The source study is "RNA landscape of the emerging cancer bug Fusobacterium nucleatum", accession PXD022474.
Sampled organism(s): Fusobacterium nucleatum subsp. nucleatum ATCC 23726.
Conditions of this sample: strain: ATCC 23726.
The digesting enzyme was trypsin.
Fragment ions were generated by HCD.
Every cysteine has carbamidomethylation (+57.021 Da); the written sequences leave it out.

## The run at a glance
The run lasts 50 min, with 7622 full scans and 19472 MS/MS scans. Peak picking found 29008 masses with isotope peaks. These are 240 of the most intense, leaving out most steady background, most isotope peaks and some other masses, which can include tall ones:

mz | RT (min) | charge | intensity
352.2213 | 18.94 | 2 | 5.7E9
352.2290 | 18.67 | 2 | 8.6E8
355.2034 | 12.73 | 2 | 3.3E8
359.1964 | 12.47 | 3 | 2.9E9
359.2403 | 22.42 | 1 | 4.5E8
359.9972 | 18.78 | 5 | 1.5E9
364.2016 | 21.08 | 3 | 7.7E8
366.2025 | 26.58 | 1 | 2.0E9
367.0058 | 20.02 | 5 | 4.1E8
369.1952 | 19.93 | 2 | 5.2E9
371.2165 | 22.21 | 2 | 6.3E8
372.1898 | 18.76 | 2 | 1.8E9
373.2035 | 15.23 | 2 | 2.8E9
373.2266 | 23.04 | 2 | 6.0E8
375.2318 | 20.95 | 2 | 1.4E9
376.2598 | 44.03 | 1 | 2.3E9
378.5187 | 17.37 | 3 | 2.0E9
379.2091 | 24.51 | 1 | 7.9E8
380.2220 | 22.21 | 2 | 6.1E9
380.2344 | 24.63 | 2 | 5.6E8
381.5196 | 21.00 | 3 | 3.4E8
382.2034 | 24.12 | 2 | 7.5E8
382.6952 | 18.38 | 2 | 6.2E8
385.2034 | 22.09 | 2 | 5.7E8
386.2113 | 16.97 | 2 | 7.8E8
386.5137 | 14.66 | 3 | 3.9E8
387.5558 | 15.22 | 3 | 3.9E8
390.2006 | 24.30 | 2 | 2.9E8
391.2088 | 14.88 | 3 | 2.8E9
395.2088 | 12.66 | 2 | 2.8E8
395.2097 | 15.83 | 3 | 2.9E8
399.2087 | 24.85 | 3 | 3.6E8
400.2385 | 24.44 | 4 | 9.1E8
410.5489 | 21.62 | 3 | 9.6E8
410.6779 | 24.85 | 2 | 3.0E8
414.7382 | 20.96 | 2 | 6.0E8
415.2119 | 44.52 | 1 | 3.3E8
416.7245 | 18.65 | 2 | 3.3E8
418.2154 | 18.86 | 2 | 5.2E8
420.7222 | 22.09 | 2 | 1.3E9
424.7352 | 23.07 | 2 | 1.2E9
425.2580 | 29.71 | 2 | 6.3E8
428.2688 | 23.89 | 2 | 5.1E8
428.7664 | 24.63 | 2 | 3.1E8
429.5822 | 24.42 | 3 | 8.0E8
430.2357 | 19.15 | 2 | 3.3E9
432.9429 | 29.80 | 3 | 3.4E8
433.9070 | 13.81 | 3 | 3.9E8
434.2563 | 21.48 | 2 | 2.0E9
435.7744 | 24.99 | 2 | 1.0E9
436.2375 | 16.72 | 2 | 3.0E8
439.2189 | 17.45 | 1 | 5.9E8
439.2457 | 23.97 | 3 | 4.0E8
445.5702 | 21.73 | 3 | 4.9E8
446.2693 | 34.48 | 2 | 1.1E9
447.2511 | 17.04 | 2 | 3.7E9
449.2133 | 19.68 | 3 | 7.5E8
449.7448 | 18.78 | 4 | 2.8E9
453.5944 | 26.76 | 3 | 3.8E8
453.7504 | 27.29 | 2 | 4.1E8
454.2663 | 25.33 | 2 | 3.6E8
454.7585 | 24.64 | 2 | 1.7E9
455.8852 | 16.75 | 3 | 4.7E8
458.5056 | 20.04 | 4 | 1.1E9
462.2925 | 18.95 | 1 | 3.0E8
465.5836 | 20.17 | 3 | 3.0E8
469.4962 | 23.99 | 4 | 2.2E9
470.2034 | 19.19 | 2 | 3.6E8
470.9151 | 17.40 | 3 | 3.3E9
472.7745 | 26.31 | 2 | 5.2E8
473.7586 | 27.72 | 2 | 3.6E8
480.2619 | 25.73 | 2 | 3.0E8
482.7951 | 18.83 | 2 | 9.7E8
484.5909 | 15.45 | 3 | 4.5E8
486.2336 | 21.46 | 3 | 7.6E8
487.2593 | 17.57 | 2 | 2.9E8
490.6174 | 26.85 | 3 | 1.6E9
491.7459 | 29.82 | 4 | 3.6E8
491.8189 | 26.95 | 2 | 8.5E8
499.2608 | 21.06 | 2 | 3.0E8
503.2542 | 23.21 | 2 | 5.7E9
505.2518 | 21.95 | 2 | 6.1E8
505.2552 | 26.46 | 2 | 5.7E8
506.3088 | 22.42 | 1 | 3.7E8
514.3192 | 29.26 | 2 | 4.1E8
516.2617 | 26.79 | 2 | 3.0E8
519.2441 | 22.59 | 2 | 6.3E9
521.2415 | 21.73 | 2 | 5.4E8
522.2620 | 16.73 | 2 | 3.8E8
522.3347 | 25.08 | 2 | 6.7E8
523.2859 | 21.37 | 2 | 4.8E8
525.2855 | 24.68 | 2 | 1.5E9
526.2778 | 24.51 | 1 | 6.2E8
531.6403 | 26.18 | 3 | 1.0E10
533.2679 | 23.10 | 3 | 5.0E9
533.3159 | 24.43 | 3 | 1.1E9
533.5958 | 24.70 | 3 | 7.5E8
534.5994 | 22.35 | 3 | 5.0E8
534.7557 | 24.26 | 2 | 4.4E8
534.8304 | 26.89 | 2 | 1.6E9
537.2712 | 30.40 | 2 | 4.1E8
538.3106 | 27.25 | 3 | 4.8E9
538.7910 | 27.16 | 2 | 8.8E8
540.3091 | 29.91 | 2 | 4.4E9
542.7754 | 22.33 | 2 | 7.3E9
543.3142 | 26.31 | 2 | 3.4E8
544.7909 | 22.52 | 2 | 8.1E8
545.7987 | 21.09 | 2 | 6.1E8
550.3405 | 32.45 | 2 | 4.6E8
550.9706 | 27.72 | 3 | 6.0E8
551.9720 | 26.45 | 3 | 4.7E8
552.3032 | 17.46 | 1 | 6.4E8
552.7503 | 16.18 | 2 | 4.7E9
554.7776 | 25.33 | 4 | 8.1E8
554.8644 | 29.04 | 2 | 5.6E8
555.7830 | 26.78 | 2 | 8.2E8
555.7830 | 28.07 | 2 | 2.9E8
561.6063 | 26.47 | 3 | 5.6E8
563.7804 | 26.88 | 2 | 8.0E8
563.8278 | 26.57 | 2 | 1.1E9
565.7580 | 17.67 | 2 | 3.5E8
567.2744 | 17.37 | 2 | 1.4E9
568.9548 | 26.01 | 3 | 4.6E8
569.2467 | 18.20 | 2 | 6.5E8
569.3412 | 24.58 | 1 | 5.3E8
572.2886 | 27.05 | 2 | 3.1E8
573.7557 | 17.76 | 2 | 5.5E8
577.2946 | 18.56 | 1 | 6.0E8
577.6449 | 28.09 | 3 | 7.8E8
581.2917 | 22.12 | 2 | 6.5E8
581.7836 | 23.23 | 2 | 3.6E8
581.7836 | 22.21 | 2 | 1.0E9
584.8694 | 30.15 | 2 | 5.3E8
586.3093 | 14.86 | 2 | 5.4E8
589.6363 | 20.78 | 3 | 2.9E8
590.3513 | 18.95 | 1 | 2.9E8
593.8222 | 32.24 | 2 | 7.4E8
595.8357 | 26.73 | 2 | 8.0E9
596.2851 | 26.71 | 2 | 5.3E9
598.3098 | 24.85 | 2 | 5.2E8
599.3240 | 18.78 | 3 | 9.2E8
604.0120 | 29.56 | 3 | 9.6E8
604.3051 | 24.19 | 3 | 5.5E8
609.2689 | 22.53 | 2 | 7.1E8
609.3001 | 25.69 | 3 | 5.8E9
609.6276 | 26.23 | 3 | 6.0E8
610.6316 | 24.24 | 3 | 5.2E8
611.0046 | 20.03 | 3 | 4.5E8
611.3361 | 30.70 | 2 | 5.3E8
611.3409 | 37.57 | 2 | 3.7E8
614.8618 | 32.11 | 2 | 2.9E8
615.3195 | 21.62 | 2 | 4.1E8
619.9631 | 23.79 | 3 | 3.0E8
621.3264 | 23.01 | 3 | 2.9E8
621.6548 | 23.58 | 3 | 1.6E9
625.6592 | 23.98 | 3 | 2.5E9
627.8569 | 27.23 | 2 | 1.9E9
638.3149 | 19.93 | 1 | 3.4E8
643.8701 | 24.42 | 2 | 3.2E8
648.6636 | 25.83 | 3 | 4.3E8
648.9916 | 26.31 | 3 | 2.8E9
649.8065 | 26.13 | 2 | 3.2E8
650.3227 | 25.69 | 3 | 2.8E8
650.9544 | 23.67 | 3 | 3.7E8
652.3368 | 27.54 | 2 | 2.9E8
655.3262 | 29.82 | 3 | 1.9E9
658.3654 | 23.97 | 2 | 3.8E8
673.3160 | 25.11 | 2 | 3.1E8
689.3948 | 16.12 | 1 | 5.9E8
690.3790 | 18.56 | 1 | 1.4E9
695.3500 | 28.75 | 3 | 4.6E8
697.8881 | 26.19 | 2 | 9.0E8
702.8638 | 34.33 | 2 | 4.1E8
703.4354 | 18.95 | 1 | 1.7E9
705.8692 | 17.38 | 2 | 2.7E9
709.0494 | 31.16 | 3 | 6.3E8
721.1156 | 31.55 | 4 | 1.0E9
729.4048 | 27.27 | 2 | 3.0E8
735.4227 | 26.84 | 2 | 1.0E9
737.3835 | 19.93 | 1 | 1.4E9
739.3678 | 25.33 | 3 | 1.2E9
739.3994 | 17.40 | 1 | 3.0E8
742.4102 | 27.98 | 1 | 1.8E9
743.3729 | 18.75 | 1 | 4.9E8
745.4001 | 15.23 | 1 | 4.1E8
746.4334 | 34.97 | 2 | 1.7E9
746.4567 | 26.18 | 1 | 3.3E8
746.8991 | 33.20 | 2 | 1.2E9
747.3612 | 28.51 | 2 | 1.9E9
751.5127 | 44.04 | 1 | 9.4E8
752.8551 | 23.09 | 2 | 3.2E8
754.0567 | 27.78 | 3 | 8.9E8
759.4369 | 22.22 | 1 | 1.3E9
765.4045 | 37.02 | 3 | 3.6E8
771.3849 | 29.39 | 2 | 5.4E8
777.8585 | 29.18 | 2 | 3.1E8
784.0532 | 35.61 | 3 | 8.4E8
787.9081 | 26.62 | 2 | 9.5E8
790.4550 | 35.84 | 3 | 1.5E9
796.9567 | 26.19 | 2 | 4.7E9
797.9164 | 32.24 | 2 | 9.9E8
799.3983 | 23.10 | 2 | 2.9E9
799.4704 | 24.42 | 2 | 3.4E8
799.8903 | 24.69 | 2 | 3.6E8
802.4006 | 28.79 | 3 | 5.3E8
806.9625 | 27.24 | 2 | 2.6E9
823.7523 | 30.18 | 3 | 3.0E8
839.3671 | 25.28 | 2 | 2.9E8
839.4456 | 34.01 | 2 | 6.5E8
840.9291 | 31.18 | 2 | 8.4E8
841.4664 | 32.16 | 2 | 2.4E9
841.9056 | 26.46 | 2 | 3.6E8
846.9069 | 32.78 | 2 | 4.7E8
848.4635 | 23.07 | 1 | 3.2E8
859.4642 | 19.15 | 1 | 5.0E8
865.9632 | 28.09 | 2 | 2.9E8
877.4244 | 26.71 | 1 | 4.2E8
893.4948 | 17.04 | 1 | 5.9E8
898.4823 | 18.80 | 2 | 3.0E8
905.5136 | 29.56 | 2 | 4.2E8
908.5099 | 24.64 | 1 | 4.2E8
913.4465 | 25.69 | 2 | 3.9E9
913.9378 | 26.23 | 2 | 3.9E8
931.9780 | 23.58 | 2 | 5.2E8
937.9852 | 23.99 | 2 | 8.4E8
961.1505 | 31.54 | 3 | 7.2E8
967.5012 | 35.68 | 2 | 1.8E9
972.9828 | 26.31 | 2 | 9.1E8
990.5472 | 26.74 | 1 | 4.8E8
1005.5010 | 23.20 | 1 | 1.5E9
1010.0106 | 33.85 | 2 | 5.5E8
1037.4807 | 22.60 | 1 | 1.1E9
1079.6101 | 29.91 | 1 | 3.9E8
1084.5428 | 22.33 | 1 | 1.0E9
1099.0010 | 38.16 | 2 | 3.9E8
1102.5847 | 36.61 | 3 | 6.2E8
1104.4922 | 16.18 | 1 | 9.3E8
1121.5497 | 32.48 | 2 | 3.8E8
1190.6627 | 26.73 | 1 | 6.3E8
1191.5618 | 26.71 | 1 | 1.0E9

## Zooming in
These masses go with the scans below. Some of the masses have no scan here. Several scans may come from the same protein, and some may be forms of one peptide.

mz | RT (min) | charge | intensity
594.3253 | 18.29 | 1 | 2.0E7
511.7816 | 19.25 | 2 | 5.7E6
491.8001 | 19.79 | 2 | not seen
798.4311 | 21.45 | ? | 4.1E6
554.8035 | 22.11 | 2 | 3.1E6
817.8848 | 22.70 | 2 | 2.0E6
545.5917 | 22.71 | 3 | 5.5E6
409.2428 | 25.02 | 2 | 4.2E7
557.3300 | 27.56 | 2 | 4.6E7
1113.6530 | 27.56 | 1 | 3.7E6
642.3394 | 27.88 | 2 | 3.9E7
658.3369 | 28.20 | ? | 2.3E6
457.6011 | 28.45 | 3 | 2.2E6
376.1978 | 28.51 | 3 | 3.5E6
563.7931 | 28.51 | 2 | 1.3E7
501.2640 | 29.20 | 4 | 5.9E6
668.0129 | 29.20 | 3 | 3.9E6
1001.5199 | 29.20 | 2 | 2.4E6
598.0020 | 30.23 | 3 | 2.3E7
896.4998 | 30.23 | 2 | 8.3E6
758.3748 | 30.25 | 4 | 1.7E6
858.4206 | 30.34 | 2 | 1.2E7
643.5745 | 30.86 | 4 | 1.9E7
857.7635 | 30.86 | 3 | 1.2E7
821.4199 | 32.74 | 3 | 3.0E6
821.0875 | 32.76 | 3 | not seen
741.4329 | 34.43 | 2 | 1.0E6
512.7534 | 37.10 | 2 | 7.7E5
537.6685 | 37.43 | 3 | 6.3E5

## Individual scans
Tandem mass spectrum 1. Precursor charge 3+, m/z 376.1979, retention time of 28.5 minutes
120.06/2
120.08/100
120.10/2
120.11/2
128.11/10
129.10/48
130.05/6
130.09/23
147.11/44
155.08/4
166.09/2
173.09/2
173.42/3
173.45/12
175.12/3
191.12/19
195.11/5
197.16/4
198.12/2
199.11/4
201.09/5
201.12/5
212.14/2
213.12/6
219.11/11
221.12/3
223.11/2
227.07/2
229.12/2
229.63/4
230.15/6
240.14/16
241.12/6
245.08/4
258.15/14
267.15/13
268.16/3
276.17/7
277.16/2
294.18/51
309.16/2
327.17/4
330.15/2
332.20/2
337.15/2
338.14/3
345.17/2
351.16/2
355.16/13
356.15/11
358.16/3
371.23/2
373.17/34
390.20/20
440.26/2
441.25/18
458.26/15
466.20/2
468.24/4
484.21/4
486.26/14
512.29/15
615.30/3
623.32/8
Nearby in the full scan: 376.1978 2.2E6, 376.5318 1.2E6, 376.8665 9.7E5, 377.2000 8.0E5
Peptide matches: {"KEDIEAFFK": "99%"}
Protein: 8-amino-7-oxononanoate synthase (bioF, D5RDM5)
Fragment ions: 147.11 y1, 294.18 y2, 441.25 y3, 512.29 y4, 258.15 b2, 373.17 b3, 486.26 b4, 615.30 b5, 129.10 y1-H2O, 130.09 y1-NH3, 276.17 y2-H2O, 277.16 y2-NH3, 623.32 y5-H2O, 240.14 b2-H2O, 241.12 b2-NH3, 355.16 b3-H2O, 356.15 b3-NH3, 468.24 b4-H2O, 230.15 a2, 345.17 a3, 458.26 a4, 173.09 int EA-CO, 191.12 int AF-CO, 201.09 int EA, 201.12 int DI-CO, 219.11 int AF, 229.12 int DI, 358.16 int EDI, 120.08 imm F

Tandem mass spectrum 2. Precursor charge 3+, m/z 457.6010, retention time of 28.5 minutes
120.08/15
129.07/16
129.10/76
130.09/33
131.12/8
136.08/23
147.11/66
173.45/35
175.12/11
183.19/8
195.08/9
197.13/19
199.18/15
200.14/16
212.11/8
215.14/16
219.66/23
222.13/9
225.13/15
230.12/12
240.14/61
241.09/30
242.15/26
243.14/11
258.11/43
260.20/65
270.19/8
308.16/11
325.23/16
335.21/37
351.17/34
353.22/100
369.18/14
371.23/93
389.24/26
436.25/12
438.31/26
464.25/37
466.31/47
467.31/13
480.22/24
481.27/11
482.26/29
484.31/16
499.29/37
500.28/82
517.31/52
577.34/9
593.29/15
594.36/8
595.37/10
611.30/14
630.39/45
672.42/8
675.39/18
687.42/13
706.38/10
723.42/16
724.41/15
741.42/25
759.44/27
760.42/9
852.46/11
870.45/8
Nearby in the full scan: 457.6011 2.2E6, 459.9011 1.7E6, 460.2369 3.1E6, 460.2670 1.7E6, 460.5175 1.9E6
Peptide matches: {"EKIIQELQELK": "99%"}
Protein: 8-amino-7-oxononanoate synthase (bioF, D5RDM5)
Fragment ions: 147.11 y1, 260.20 y2, 389.24 y3, 517.31 y4, 630.39 y5, 759.44 y6, 484.31 b4, 741.42 b6, 129.10 y1-H2O, 130.09 y1-NH3, 499.29 y4-H2O, 500.28 y4-NH3, 240.14 b2-H2O, 353.22 b3-H2O, 466.31 b4-H2O, 594.36 b5-H2O, 723.42 b6-H2O, 724.41 b6-NH3, 230.12 int QE-CO, 242.15 int IQ, 258.11 int QE

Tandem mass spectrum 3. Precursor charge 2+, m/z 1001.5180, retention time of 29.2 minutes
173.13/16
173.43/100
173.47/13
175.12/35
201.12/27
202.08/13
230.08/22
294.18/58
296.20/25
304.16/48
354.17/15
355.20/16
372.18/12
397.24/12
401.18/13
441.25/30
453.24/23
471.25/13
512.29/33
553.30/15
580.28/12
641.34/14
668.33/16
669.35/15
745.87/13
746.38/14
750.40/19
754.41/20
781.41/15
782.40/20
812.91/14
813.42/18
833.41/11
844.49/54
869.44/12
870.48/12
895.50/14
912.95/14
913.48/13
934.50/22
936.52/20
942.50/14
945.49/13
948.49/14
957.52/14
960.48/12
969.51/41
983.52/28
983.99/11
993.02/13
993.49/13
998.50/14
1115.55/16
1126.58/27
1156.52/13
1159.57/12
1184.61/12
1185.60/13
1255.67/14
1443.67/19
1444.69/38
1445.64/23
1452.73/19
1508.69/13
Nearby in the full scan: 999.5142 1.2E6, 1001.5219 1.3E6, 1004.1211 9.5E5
Relative to scan 1, the neutral mass is about 875.45 Da heavier. Recurring here: that scan's y2, y3 and y4.
Peptide matches: {"ISLTADM[+15.9949]KKEDIEAFFK": "99%"}
Protein: 8-amino-7-oxononanoate synthase (bioF, D5RDM5)
Fragment ions: 294.18 y2, 441.25 y3, 512.29 y4, 641.34 y5, 754.41 y6, 869.44 y7, 998.50 y8, 1126.58 y9, 201.12 b2, 745.87 b13^2+, 781.41 b14^2+, 1452.73 y12-CH4SO, 296.20 b3-H2O, 397.24 b4-H2O, 173.13 a2, 969.51 p-CH4SO^2+, 746.38 b13^2+ isotope

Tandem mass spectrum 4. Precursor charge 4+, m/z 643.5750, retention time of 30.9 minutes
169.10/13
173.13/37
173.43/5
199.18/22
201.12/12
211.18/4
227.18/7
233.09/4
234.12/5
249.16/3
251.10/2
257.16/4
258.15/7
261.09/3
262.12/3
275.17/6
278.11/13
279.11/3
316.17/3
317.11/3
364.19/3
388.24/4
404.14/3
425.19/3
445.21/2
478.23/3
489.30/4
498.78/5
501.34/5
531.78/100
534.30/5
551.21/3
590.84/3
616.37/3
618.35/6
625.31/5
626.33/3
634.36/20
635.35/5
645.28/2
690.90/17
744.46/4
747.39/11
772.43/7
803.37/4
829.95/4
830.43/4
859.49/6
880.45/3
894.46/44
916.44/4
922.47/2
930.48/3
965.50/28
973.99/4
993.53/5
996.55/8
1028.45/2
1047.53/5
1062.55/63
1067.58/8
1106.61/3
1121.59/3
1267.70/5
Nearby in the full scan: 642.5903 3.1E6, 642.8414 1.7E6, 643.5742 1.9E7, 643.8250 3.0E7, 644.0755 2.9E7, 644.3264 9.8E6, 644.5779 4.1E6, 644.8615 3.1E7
Peptide matches: {"SLYNFSSNDYLSLAHDKDLLQK": "99%"}
Protein: 8-amino-7-oxononanoate synthase (bioF, D5RDM5)
Fragment ions: 275.17 y2, 501.34 y4, 616.37 y5, 744.46 y6, 859.49 y7, 996.55 y8, 498.78 y8^2+, 1067.58 y9, 534.30 y9^2+, 590.84 y10^2+, 1267.70 y11, 634.36 y11^2+, 690.90 y12^2+, 772.43 y13^2+, 829.95 y14^2+, 930.48 y16^2+, 973.99 y17^2+, 1047.53 y18^2+, 201.12 b2, 364.19 b3, 478.23 b4, 625.31 b5, 1028.45 b9, 257.16 y2-H2O, 258.15 y2-NH3, 965.50 y17-NH3^2+, 173.13 a2, 317.11 int SND, 404.14 int SSND

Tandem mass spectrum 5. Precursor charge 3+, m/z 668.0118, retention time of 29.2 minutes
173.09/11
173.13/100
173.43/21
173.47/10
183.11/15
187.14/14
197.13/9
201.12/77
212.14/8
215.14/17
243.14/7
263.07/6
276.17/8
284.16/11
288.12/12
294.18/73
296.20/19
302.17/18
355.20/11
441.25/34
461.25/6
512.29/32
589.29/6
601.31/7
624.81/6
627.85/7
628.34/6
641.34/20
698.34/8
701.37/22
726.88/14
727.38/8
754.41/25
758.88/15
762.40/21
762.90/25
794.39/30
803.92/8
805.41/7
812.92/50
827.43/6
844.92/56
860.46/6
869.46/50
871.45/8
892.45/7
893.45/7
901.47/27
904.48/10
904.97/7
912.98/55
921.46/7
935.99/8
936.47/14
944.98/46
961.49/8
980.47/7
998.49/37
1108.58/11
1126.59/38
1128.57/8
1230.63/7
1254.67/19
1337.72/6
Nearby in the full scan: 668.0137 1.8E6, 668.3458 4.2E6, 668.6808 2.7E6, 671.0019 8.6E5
Same neutral mass as scan 3, in a different charge state and at about the same time. Shared peaks include scan 3's y2, y3, y4, y5, y6, y7, y8 and y9.
Peptide matches: {"ISLTADM[+15.9949]KKEDIEAFFK": "99%"}
Protein: 8-amino-7-oxononanoate synthase (bioF, D5RDM5)
Fragment ions: 294.18 y2, 441.25 y3, 512.29 y4, 641.34 y5, 754.41 y6, 869.46 y7, 998.49 y8, 1126.59 y9, 1254.67 y10, 627.85 y10^2+, 701.37 y11^2+, 758.88 y12^2+, 794.39 y13^2+, 844.92 y14^2+, 901.47 y15^2+, 944.98 y16^2+, 201.12 b2, 601.31 b6, 624.81 b11^2+, 276.17 y2-H2O, 980.47 y8-H2O, 1108.58 y9-H2O, 1337.72 y11-CH4SO, 762.40 y13-CH4SO^2+, 812.92 y14-CH4SO^2+, 892.45 y15-H2O^2+, 912.98 y16-CH4SO^2+, 935.99 y16-H2O^2+, 936.47 y16-NH3^2+, 183.11 b2-H2O, 296.20 b3-H2O, 1230.63 b11-H2O, 173.13 a2, 173.09 int TA, 187.14 int LT-CO, 197.13 int LT-H2O, 215.14 int LT, 243.14 int IE, 263.07 int DM[+15.9949], 284.16 int SLT-H2O, 288.12 int TAD, 302.17 int SLT, 461.25 int IEAF, 762.90 y13-CH4SO^2+ isotope

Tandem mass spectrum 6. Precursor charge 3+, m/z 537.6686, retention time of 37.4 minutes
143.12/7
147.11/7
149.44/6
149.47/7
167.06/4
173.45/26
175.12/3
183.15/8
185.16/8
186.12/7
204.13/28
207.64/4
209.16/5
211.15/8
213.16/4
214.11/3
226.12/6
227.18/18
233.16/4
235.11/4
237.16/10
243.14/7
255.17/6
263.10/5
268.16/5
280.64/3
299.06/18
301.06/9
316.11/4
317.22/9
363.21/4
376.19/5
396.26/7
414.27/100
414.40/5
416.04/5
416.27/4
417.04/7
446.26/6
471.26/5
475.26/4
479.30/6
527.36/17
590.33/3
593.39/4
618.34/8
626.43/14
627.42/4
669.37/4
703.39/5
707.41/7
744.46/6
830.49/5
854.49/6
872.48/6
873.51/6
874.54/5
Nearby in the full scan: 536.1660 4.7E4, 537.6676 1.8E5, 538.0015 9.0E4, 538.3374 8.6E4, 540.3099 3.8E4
Peptide matches: {"[+42.0106]-LVNKIDFLVIPLGK": "85%", "something unlisted": "15%"}
Protein: 8-amino-7-oxononanoate synthase (bioF, D5RDM5)
Fragment ions: 147.11 y1, 204.13 y2, 317.22 y3, 414.27 y4, 207.64 y4^2+, 527.36 y5, 626.43 y6, 255.17 b2, 363.21 b6^2+, 872.48 b7, 186.12 y2-H2O, 396.26 y4-H2O, 237.16 b2-H2O, 479.30 b4-H2O, 707.41 b6-H2O, 854.49 b7-H2O, 227.18 a2, 183.15 int IP-CO, 185.16 int LV-CO, 211.15 int IP, 213.16 int LV, 235.11 int DF-CO, 263.10 int DF, 376.19 int IDF

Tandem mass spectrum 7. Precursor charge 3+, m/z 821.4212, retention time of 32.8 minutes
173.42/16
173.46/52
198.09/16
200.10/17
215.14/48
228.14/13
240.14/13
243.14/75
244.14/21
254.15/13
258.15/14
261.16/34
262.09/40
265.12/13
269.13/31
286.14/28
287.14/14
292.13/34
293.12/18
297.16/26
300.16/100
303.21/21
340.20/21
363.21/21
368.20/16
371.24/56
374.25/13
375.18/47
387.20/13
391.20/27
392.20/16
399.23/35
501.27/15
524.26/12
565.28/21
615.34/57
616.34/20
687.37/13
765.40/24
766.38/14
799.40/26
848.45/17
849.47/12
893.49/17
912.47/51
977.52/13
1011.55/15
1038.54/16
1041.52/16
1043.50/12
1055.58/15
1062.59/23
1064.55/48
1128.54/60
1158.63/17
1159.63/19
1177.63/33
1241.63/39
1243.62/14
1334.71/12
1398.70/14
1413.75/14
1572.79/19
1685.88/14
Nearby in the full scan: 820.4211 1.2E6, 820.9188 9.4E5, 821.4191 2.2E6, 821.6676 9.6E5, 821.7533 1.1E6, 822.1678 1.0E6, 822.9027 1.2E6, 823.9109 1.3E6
Peptide matches: {"AGASVGAYVICDEIYKNYLINK picked at isotope +1": "90%"}
Protein: 8-amino-7-oxononanoate synthase (bioF, D5RDM5)
Fragment ions: 261.16 y2, 374.25 y3, 1055.58 y8, 1572.79 y12, 1685.88 y13, 1038.54 y17^2+, 200.10 b3, 287.14 b4, 244.14 y2-NH3, 269.13 b4-H2O, 368.20 b5-H2O

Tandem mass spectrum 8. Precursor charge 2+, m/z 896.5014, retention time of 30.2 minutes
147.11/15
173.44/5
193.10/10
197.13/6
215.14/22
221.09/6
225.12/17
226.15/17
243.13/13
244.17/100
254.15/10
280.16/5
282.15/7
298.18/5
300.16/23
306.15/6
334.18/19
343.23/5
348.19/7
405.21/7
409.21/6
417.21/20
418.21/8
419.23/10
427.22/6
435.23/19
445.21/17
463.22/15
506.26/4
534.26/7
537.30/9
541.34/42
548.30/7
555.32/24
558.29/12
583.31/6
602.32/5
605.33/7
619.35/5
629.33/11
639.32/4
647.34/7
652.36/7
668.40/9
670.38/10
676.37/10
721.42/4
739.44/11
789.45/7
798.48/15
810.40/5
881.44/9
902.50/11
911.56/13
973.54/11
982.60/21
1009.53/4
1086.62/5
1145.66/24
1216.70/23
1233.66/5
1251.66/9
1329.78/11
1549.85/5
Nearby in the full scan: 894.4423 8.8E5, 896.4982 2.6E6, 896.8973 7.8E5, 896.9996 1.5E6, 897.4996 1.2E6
Peptide matches: {"ELGYLAYAIKEPTVPK": "99%"}
Protein: 8-amino-7-oxononanoate synthase (bioF, D5RDM5)
Fragment ions: 147.11 y1, 244.17 y2, 343.23 y3, 541.34 y5, 670.38 y6, 798.48 y7, 911.56 y8, 982.60 y9, 1145.66 y10, 1216.70 y11, 1329.78 y12, 1549.85 y14, 243.13 b2, 300.16 b3, 463.22 b4, 647.34 b6, 810.40 b7, 881.44 b8, 1251.66 b11, 226.15 y2-H2O, 652.36 y6-H2O, 225.12 b2-H2O, 282.15 b3-H2O, 445.21 b4-H2O, 558.29 b5-H2O, 629.33 b6-H2O, 1233.66 b11-H2O, 215.14 a2, 435.23 a4, 619.35 a6, 193.10 int GY-CO, 197.13 int VP, 221.09 int GY, 280.16 int PTV-H2O, 298.18 int PTV, 306.15 int AYA, 334.18 int LGY, 348.19 int YLA, 405.21 int GYLA, 427.22 int EPTV

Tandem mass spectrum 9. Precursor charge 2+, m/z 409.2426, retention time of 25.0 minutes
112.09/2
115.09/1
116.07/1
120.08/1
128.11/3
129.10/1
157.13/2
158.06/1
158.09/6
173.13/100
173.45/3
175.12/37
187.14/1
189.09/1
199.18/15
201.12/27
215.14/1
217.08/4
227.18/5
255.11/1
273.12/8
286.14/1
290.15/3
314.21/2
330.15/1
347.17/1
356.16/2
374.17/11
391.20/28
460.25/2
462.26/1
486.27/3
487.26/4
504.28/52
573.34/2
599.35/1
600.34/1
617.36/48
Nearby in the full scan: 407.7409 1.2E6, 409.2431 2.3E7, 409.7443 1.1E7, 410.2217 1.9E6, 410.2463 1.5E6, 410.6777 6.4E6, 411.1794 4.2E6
Peptide matches: {"SLIITDR": "99%"}
Protein: 8-amino-7-oxononanoate synthase (bioF, D5RDM5)
Fragment ions: 175.12 y1, 290.15 y2, 391.20 y3, 504.28 y4, 617.36 y5, 201.12 b2, 314.21 b3, 158.09 y1-NH3, 273.12 y2-NH3, 374.17 y3-NH3, 486.27 y4-H2O, 599.35 y5-H2O, 600.34 y5-NH3, 173.13 a2, 187.14 int IT-CO, 189.09 int TD-CO, 199.18 int LI-CO, 215.14 int IT, 217.08 int TD, 227.18 int LI, 112.09 imm R-NH3

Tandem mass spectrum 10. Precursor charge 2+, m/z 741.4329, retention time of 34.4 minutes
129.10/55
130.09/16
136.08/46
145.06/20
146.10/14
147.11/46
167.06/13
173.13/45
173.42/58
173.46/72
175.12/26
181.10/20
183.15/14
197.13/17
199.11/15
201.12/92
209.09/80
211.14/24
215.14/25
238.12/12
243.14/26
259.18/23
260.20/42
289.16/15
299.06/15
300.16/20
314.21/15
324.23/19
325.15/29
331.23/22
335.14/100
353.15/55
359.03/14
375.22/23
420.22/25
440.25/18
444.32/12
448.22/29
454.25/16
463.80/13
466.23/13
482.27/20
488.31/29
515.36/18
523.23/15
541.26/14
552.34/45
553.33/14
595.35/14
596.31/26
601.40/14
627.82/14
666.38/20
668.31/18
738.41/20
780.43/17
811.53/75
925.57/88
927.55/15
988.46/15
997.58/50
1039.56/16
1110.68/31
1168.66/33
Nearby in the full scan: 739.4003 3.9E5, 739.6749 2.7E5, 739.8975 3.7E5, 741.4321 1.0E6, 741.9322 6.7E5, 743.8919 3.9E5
Peptide matches: {"SLIENPEALAIALK": "99%"}
Protein: Cell division protein FtsA (ftsA, A0AAX3MBN9)
Fragment ions: 147.11 y1, 260.20 y2, 331.23 y3, 444.32 y4, 515.36 y5, 925.57 y9, 1168.66 y11, 201.12 b2, 314.21 b3, 129.10 y1-H2O, 130.09 y1-NH3, 173.13 a2, 595.35 int PEALAI

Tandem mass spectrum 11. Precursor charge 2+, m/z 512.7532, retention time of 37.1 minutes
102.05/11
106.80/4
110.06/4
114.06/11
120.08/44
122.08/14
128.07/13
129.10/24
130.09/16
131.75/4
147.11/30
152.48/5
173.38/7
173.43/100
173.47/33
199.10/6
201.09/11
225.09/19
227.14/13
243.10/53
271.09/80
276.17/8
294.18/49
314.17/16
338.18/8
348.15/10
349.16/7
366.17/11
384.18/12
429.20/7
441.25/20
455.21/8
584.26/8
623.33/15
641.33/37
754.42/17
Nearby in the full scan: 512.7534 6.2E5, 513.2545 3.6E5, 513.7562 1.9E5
Against scan 1, this peptide measures about 102.08 Da lighter. Shared peaks include that scan's y1, y2 and y3. Moved by the same mass: that scan's b3 to 271.09 (b2 here), b4 to 384.18 (b3 here).
Peptide matches: {"[+26.0157]-EDIEAFFK": "90%"}
Protein: 8-amino-7-oxononanoate synthase (bioF, D5RDM5)
Fragment ions: 147.11 y1, 294.18 y2, 441.25 y3, 641.33 y5, 754.42 y6, 271.09 b2, 384.18 b3, 584.26 b5, 129.10 y1-H2O, 130.09 y1-NH3, 623.33 y5-H2O, 366.17 b3-H2O, 128.07 a1, 243.10 a2, 201.09 int EA, 314.17 int IEA, 429.20 int DIEA, 102.05 imm E, 120.08 imm F

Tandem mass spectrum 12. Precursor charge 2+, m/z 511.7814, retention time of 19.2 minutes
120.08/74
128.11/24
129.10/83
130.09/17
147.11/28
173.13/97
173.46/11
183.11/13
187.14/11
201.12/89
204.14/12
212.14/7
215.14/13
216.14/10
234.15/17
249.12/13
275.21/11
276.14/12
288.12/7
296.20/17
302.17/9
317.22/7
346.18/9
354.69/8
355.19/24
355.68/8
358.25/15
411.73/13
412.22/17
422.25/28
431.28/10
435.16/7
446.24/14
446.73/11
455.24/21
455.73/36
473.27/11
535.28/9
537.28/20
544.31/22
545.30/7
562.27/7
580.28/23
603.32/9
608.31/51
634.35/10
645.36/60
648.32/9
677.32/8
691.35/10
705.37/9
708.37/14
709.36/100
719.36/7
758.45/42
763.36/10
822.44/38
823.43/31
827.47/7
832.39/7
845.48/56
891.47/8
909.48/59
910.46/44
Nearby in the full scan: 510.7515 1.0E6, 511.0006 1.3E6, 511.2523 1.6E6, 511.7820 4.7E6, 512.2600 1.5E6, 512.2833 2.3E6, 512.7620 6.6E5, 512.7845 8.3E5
Against scan 5, the neutral mass is about 979.47 Da lighter. The peaks in common include that scan's b2. Shifted by that mass, divided by the ion's charge: that scan's y10 to 275.21 (y2 here), y14^2+ to 355.19 (y6^2+ here), y15^2+ to 411.73 (y7^2+ here), y16^2+ to 455.24 (y8^2+ here).
Peptide matches: {"ISLTADM[+15.9949]KK": "99%"}
Protein: 8-amino-7-oxononanoate synthase (bioF, D5RDM5)
Fragment ions: 147.11 y1, 275.21 y2, 422.25 y3, 537.28 y4, 608.31 y5, 709.36 y6, 355.19 y6^2+, 822.44 y7, 411.73 y7^2+, 909.48 y8, 455.24 y8^2+, 201.12 b2, 129.10 y1-H2O, 130.09 y1-NH3, 358.25 y3-CH4SO, 473.27 y4-CH4SO, 544.31 y5-CH4SO, 645.36 y6-CH4SO, 691.35 y6-H2O, 346.18 y6-H2O^2+, 758.45 y7-CH4SO, 845.48 y8-CH4SO, 891.47 y8-H2O, 446.24 y8-H2O^2+, 446.73 y8-NH3^2+, 183.11 b2-H2O, 296.20 b3-H2O, 173.13 a2, 187.14 int LT-CO, 215.14 int LT, 276.14 int M[+15.9949]K, 288.12 int TAD, 435.16 int TADM[+15.9949]

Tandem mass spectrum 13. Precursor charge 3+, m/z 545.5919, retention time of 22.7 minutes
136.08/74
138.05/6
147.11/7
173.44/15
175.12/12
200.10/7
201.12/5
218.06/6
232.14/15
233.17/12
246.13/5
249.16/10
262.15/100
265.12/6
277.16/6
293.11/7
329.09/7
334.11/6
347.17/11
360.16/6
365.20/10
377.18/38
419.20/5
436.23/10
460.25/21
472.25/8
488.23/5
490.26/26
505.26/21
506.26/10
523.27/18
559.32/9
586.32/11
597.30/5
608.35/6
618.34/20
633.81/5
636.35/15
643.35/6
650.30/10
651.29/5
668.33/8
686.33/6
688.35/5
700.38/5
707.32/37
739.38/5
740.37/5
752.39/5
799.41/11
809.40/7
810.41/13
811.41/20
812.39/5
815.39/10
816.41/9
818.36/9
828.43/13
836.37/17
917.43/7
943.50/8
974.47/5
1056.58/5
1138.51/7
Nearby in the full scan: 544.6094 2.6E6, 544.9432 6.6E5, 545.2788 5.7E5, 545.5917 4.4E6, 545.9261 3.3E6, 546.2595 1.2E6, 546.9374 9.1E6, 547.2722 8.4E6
Peptide matches: {"LNHASIYEGCIN[+0.9840]SR": "99%"}
Protein: 8-amino-7-oxononanoate synthase (bioF, D5RDM5)
Fragment ions: 175.12 y1, 262.15 y2, 377.18 y3, 490.26 y4, 650.30 y5, 707.32 y6, 836.37 y7, 365.20 b3, 436.23 b4, 523.27 b5, 636.35 b6, 799.41 b7, 360.16 y3-NH3, 472.25 y4-H2O, 818.36 y7-H2O, 419.20 b4-NH3, 505.26 b5-H2O, 618.34 b6-H2O, 201.12 int SI, 218.06 int GC, 249.16 int IY-CO, 265.12 int YE-CO, 277.16 int IY, 293.11 int YE, 136.08 imm Y

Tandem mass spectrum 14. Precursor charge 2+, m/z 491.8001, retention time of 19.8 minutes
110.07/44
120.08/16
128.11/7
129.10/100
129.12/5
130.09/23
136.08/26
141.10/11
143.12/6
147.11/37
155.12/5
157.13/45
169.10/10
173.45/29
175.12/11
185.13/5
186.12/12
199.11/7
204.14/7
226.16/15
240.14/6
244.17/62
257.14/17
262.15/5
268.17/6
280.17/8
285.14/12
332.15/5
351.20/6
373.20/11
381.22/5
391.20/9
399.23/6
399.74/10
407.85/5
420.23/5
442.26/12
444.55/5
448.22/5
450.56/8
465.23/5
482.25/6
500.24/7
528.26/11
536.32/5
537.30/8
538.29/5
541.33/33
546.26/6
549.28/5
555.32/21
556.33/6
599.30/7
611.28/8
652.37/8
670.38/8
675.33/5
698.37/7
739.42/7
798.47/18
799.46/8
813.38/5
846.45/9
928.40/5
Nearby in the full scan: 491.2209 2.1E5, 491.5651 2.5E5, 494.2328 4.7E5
Against scan 8, this peptide measures about 809.40 Da lighter. The peaks in common include scan 8's y1, y2, y5, y6 and y7. Moved by the same mass: scan 8's b11 to 442.26 (b4 here).
Peptide matches: {"AIKEPTVPK": "99%"}
Protein: 8-amino-7-oxononanoate synthase (bioF, D5RDM5)
Fragment ions: 147.11 y1, 244.17 y2, 541.33 y5, 670.38 y6, 798.47 y7, 399.74 y7^2+, 185.13 b2, 442.26 b4, 739.42 b7, 129.10 y1-H2O, 130.09 y1-NH3, 226.16 y2-H2O, 652.37 y6-H2O, 157.13 a2

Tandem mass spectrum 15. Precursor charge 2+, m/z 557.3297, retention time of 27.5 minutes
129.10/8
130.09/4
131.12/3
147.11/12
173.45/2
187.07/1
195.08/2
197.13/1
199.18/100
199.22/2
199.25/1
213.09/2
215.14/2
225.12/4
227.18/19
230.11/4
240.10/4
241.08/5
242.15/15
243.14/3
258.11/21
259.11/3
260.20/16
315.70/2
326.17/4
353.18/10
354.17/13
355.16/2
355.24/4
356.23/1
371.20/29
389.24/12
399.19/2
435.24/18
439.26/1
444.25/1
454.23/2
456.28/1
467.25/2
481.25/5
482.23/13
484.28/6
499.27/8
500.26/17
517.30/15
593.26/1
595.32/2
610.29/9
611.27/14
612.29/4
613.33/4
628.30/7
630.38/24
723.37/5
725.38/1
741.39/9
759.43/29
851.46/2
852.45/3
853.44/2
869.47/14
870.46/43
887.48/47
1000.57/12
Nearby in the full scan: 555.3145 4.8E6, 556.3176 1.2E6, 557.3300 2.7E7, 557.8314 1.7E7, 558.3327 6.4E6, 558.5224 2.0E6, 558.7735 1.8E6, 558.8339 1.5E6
Compared with scan 2, the neutral mass is about 257.14 Da lighter. Recurring here: that scan's y1, y2, y3, y4, y5 and y6. Moved by the same mass: scan 2's b4 to 227.18 (b2 here), b6 to 484.28 (b4 here).
Peptide matches: {"IIQELQELK": "99%"}
Protein: 8-amino-7-oxononanoate synthase (bioF, D5RDM5)
Fragment ions: 147.11 y1, 260.20 y2, 389.24 y3, 517.30 y4, 630.38 y5, 315.70 y5^2+, 759.43 y6, 887.48 y7, 444.25 y7^2+, 1000.57 y8, 227.18 b2, 355.24 b3, 484.28 b4, 129.10 y1-H2O, 130.09 y1-NH3, 869.47 y7-H2O, 870.46 y7-NH3, 435.24 y7-H2O^2+, 467.25 b4-NH3, 199.18 a2, 456.28 a4, 230.11 int QE-CO, 240.10 int QE-H2O, 242.15 int IQ, 258.11 int QE

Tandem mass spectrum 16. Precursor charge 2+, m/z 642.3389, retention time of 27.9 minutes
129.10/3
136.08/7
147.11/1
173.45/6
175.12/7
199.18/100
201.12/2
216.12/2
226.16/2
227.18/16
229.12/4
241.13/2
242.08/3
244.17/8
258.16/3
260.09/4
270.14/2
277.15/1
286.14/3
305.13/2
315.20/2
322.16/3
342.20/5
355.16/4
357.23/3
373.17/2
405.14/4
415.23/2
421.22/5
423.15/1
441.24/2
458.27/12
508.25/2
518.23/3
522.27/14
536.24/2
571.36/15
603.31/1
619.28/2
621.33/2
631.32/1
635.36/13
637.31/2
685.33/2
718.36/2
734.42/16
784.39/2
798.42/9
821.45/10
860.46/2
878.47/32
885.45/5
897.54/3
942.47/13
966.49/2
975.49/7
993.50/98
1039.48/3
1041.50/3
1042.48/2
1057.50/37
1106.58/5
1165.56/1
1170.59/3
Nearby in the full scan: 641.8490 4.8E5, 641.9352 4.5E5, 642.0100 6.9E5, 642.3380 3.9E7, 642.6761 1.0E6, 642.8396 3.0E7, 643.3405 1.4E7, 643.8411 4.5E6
Peptide matches: {"LIDGSYLTVM[+15.9949]R": "99%"}
Protein: 8-amino-7-oxononanoate synthase (bioF, D5RDM5)
Fragment ions: 175.12 y1, 322.16 y2, 421.22 y3, 522.27 y4, 635.36 y5, 798.42 y6, 885.45 y7, 942.47 y8, 1057.50 y9, 1170.59 y10, 227.18 b2, 342.20 b3, 258.16 y2-CH4SO, 305.13 y2-NH3, 357.23 y3-CH4SO, 458.27 y4-CH4SO, 571.36 y5-CH4SO, 734.42 y6-CH4SO, 821.45 y7-CH4SO, 878.47 y8-CH4SO, 993.50 y9-CH4SO, 1039.48 y9-H2O, 1106.58 y10-CH4SO, 199.18 a2, 201.12 int TV, 229.12 int ID, 242.08 int DGS-H2O, 260.09 int DGS, 277.15 int YL, 286.14 int IDG, 373.17 int IDGS, 136.08 imm Y

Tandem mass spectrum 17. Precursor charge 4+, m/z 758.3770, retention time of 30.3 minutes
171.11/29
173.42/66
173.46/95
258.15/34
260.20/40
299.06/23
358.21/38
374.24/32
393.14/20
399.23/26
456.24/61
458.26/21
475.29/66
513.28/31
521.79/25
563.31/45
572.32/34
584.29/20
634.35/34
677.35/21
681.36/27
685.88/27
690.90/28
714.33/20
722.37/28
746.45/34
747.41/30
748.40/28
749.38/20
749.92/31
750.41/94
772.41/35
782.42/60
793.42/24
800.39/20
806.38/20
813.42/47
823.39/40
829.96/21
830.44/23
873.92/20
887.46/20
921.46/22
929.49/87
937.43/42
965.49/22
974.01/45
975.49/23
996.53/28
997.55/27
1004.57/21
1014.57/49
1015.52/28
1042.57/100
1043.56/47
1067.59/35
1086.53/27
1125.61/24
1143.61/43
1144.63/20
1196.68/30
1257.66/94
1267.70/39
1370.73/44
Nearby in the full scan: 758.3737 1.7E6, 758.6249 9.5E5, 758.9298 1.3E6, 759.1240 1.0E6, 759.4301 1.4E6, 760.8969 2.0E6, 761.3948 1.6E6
Compared with scan 4, this peptide measures about 459.21 Da heavier. Recurring here: scan 4's y9, y11, y11^2+, y12^2+ and y17^2+. Shifted by that mass: that scan's b3 to 823.39 (b7 here), b4 to 937.43 (b8 here).
Peptide matches: {"TN[+0.9840]DKSLYNFSSNDYLSLAHDKDLLQK": "65%", "TNDKSLYN[+0.9840]FSSNDYLSLAHDKDLLQK": "5%", "TNDKSLYNFSSNDYLSLAHDKDLLQK picked at isotope +1": "5%", "something unlisted": "25%"}
Deamidation and a 13C precursor both add about 1 Da.
Protein: 8-amino-7-oxononanoate synthase (bioF, D5RDM5), if the peptide is right
Fragment ions (best match): 1067.59 y9, 1267.70 y11, 634.35 y11^2+, 690.90 y12^2+, 772.41 y13^2+, 974.01 y17^2+, 823.39 b7, 937.43 b8, 258.15 y2-NH3, 921.46 y16-H2O^2+, 965.49 y17-NH3^2+

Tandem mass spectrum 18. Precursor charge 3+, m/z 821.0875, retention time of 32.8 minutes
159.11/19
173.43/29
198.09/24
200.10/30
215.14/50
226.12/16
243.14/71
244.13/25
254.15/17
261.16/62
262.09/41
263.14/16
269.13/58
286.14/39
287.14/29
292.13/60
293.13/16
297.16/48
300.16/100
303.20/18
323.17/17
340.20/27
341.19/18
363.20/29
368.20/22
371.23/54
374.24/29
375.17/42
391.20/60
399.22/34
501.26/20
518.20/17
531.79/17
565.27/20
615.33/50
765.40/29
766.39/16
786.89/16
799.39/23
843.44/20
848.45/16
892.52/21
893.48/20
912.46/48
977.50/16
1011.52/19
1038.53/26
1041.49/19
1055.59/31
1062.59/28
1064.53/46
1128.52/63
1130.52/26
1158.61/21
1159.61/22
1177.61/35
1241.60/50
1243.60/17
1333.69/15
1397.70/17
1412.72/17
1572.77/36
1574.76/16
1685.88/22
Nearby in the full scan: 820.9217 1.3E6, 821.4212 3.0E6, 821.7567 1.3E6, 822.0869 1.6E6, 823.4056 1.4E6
Peptide matches: {"AGASVGAYVICDEIYKNYLINK": "90%"}
Protein: 8-amino-7-oxononanoate synthase (bioF, D5RDM5)
Fragment ions: 261.16 y2, 374.24 y3, 892.52 y7, 1055.59 y8, 1412.72 y11, 1572.77 y12, 786.89 y12^2+, 1685.88 y13, 843.44 y13^2+, 1038.53 y17^2+, 200.10 b3, 287.14 b4, 244.13 y2-NH3, 269.13 b4-H2O, 368.20 b5-H2O, 292.13 int GAY, 391.20 int NYL
Probably co-isolated: IEGVLSEFTVM[+15.9949]DGVK [z=2] - 243.14 b2, 300.16 b3, 303.20 y3, 399.22 b4, 1041.49 y9, 1128.52 y10, 1241.60 y11, 1397.70 y13

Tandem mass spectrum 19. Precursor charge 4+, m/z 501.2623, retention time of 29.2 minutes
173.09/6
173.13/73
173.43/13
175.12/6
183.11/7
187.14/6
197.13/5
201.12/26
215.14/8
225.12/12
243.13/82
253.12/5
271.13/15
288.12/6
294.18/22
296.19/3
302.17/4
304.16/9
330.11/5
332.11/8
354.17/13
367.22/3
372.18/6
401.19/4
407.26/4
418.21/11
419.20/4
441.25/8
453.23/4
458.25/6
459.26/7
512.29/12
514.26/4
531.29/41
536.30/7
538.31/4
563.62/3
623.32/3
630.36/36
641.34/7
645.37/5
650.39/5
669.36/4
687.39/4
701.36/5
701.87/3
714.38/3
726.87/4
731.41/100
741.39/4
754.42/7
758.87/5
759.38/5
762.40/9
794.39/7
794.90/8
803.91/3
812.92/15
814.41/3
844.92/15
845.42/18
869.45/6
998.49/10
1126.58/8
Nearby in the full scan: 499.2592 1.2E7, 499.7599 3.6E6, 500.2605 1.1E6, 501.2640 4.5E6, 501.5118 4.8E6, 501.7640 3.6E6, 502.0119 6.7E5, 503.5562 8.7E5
The same neutral mass as scan 3, in a different charge state and at about the same time. The peaks in common include that scan's y2, y3, y4, y5, y6, y7, y8 and y9.
Peptide matches: {"ISLTADM[+15.9949]KKEDIEAFFK": "99%"}
Protein: 8-amino-7-oxononanoate synthase (bioF, D5RDM5)
Fragment ions: 294.18 y2, 441.25 y3, 512.29 y4, 641.34 y5, 754.42 y6, 869.45 y7, 998.49 y8, 1126.58 y9, 701.36 y11^2+, 758.87 y12^2+, 794.39 y13^2+, 844.92 y14^2+, 563.62 y14^3+, 201.12 b2, 623.32 y5-H2O, 669.36 y11-CH4SO^2+, 762.40 y13-CH4SO^2+, 812.92 y14-CH4SO^2+, 183.11 b2-H2O, 173.13 a2, 288.12 int TAD, 302.17 int SLT, 794.90 y13^2+ isotope, 845.42 y14^2+ isotope

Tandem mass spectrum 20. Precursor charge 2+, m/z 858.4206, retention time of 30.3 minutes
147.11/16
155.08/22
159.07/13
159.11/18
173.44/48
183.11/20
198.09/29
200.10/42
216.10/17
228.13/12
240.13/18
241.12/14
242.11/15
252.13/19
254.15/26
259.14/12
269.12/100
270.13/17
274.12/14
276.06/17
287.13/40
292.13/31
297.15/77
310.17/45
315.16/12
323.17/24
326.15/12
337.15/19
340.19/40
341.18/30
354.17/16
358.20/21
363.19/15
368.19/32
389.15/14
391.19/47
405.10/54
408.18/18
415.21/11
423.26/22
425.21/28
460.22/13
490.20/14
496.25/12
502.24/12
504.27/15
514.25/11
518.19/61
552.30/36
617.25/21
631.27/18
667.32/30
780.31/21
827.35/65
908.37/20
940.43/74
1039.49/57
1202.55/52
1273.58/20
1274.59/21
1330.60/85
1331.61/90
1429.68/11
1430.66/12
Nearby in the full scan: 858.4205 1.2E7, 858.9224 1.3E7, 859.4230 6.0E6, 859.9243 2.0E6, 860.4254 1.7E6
Against scan 18, the neutral mass is about 745.41 Da lighter. The peaks in common include that scan's b3 and b4. Shifted by that mass: that scan's y7 to 147.11 (y1 here), y8 to 310.17 (y2 here), y11 to 667.32 (y5 here), y12 to 827.35 (y6 here).
Peptide matches: {"AGASVGAYVICDEIYK": "99%"}
Protein: 8-amino-7-oxononanoate synthase (bioF, D5RDM5)
Fragment ions: 147.11 y1, 310.17 y2, 423.26 y3, 552.30 y4, 667.32 y5, 827.35 y6, 940.43 y7, 1039.49 y8, 1202.55 y9, 1429.68 y12, 200.10 b3, 287.13 b4, 269.12 b4-H2O, 368.19 b5-H2O, 425.21 b6-H2O, 496.25 b7-H2O, 259.14 a4, 198.09 int GAS-H2O, 216.10 int GAS, 228.13 int VGA, 292.13 int GAY, 315.16 int GASV, 391.19 int VGAY, 405.10 int CDE, 518.19 int ICDE

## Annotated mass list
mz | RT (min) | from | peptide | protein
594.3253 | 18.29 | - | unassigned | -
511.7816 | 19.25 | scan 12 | ISLTADM[+15.9949]KK | bioF
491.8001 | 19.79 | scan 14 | AIKEPTVPK | bioF
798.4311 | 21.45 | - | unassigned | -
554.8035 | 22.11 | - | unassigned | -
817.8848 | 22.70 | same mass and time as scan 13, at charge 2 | LNHASIYEGCIN[+0.9840]SR | bioF
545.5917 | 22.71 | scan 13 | LNHASIYEGCIN[+0.9840]SR | bioF
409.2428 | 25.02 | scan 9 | SLIITDR | bioF
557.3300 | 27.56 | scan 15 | IIQELQELK | bioF
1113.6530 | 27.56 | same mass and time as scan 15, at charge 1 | IIQELQELK | bioF
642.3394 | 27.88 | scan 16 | LIDGSYLTVM[+15.9949]R | bioF
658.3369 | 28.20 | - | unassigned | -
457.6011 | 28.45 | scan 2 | EKIIQELQELK | bioF
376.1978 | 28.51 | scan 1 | KEDIEAFFK | bioF
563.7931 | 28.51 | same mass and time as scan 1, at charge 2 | KEDIEAFFK | bioF
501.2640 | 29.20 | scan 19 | ISLTADM[+15.9949]KKEDIEAFFK | bioF
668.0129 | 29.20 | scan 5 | ISLTADM[+15.9949]KKEDIEAFFK | bioF
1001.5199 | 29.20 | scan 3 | ISLTADM[+15.9949]KKEDIEAFFK | bioF
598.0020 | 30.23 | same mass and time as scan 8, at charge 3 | ELGYLAYAIKEPTVPK | bioF
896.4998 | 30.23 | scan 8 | ELGYLAYAIKEPTVPK | bioF
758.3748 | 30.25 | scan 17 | TN[+0.9840]DKSLYNFSSNDYLSLAHDKDLLQK (uncertain) | bioF, if the peptide is right
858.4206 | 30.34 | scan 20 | AGASVGAYVICDEIYK | bioF
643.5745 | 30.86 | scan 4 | SLYNFSSNDYLSLAHDKDLLQK | bioF
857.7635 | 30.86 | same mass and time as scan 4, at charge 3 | SLYNFSSNDYLSLAHDKDLLQK | bioF
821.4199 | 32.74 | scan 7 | AGASVGAYVICDEIYKNYLINK picked at isotope +1 | bioF
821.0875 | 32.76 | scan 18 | AGASVGAYVICDEIYKNYLINK | bioF
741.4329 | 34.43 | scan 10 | SLIENPEALAIALK | ftsA
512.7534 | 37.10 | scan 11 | [+26.0157]-EDIEAFFK | bioF
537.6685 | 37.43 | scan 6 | [+42.0106]-LVNKIDFLVIPLGK | bioF

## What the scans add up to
- Scans 1, 2, 3, 4, 5, 6, 7, 8, 9, 11, 12, 13, 14, 15, 16, 18, 19 and 20: 15 peptides of 8-amino-7-oxononanoate synthase (bioF, D5RDM5). These scans cover residues 4-14, 28-49, 68-78, 113-133, 213-248, 327-342 and 349-365 of its 377 residues. Scan 17 may belong here too.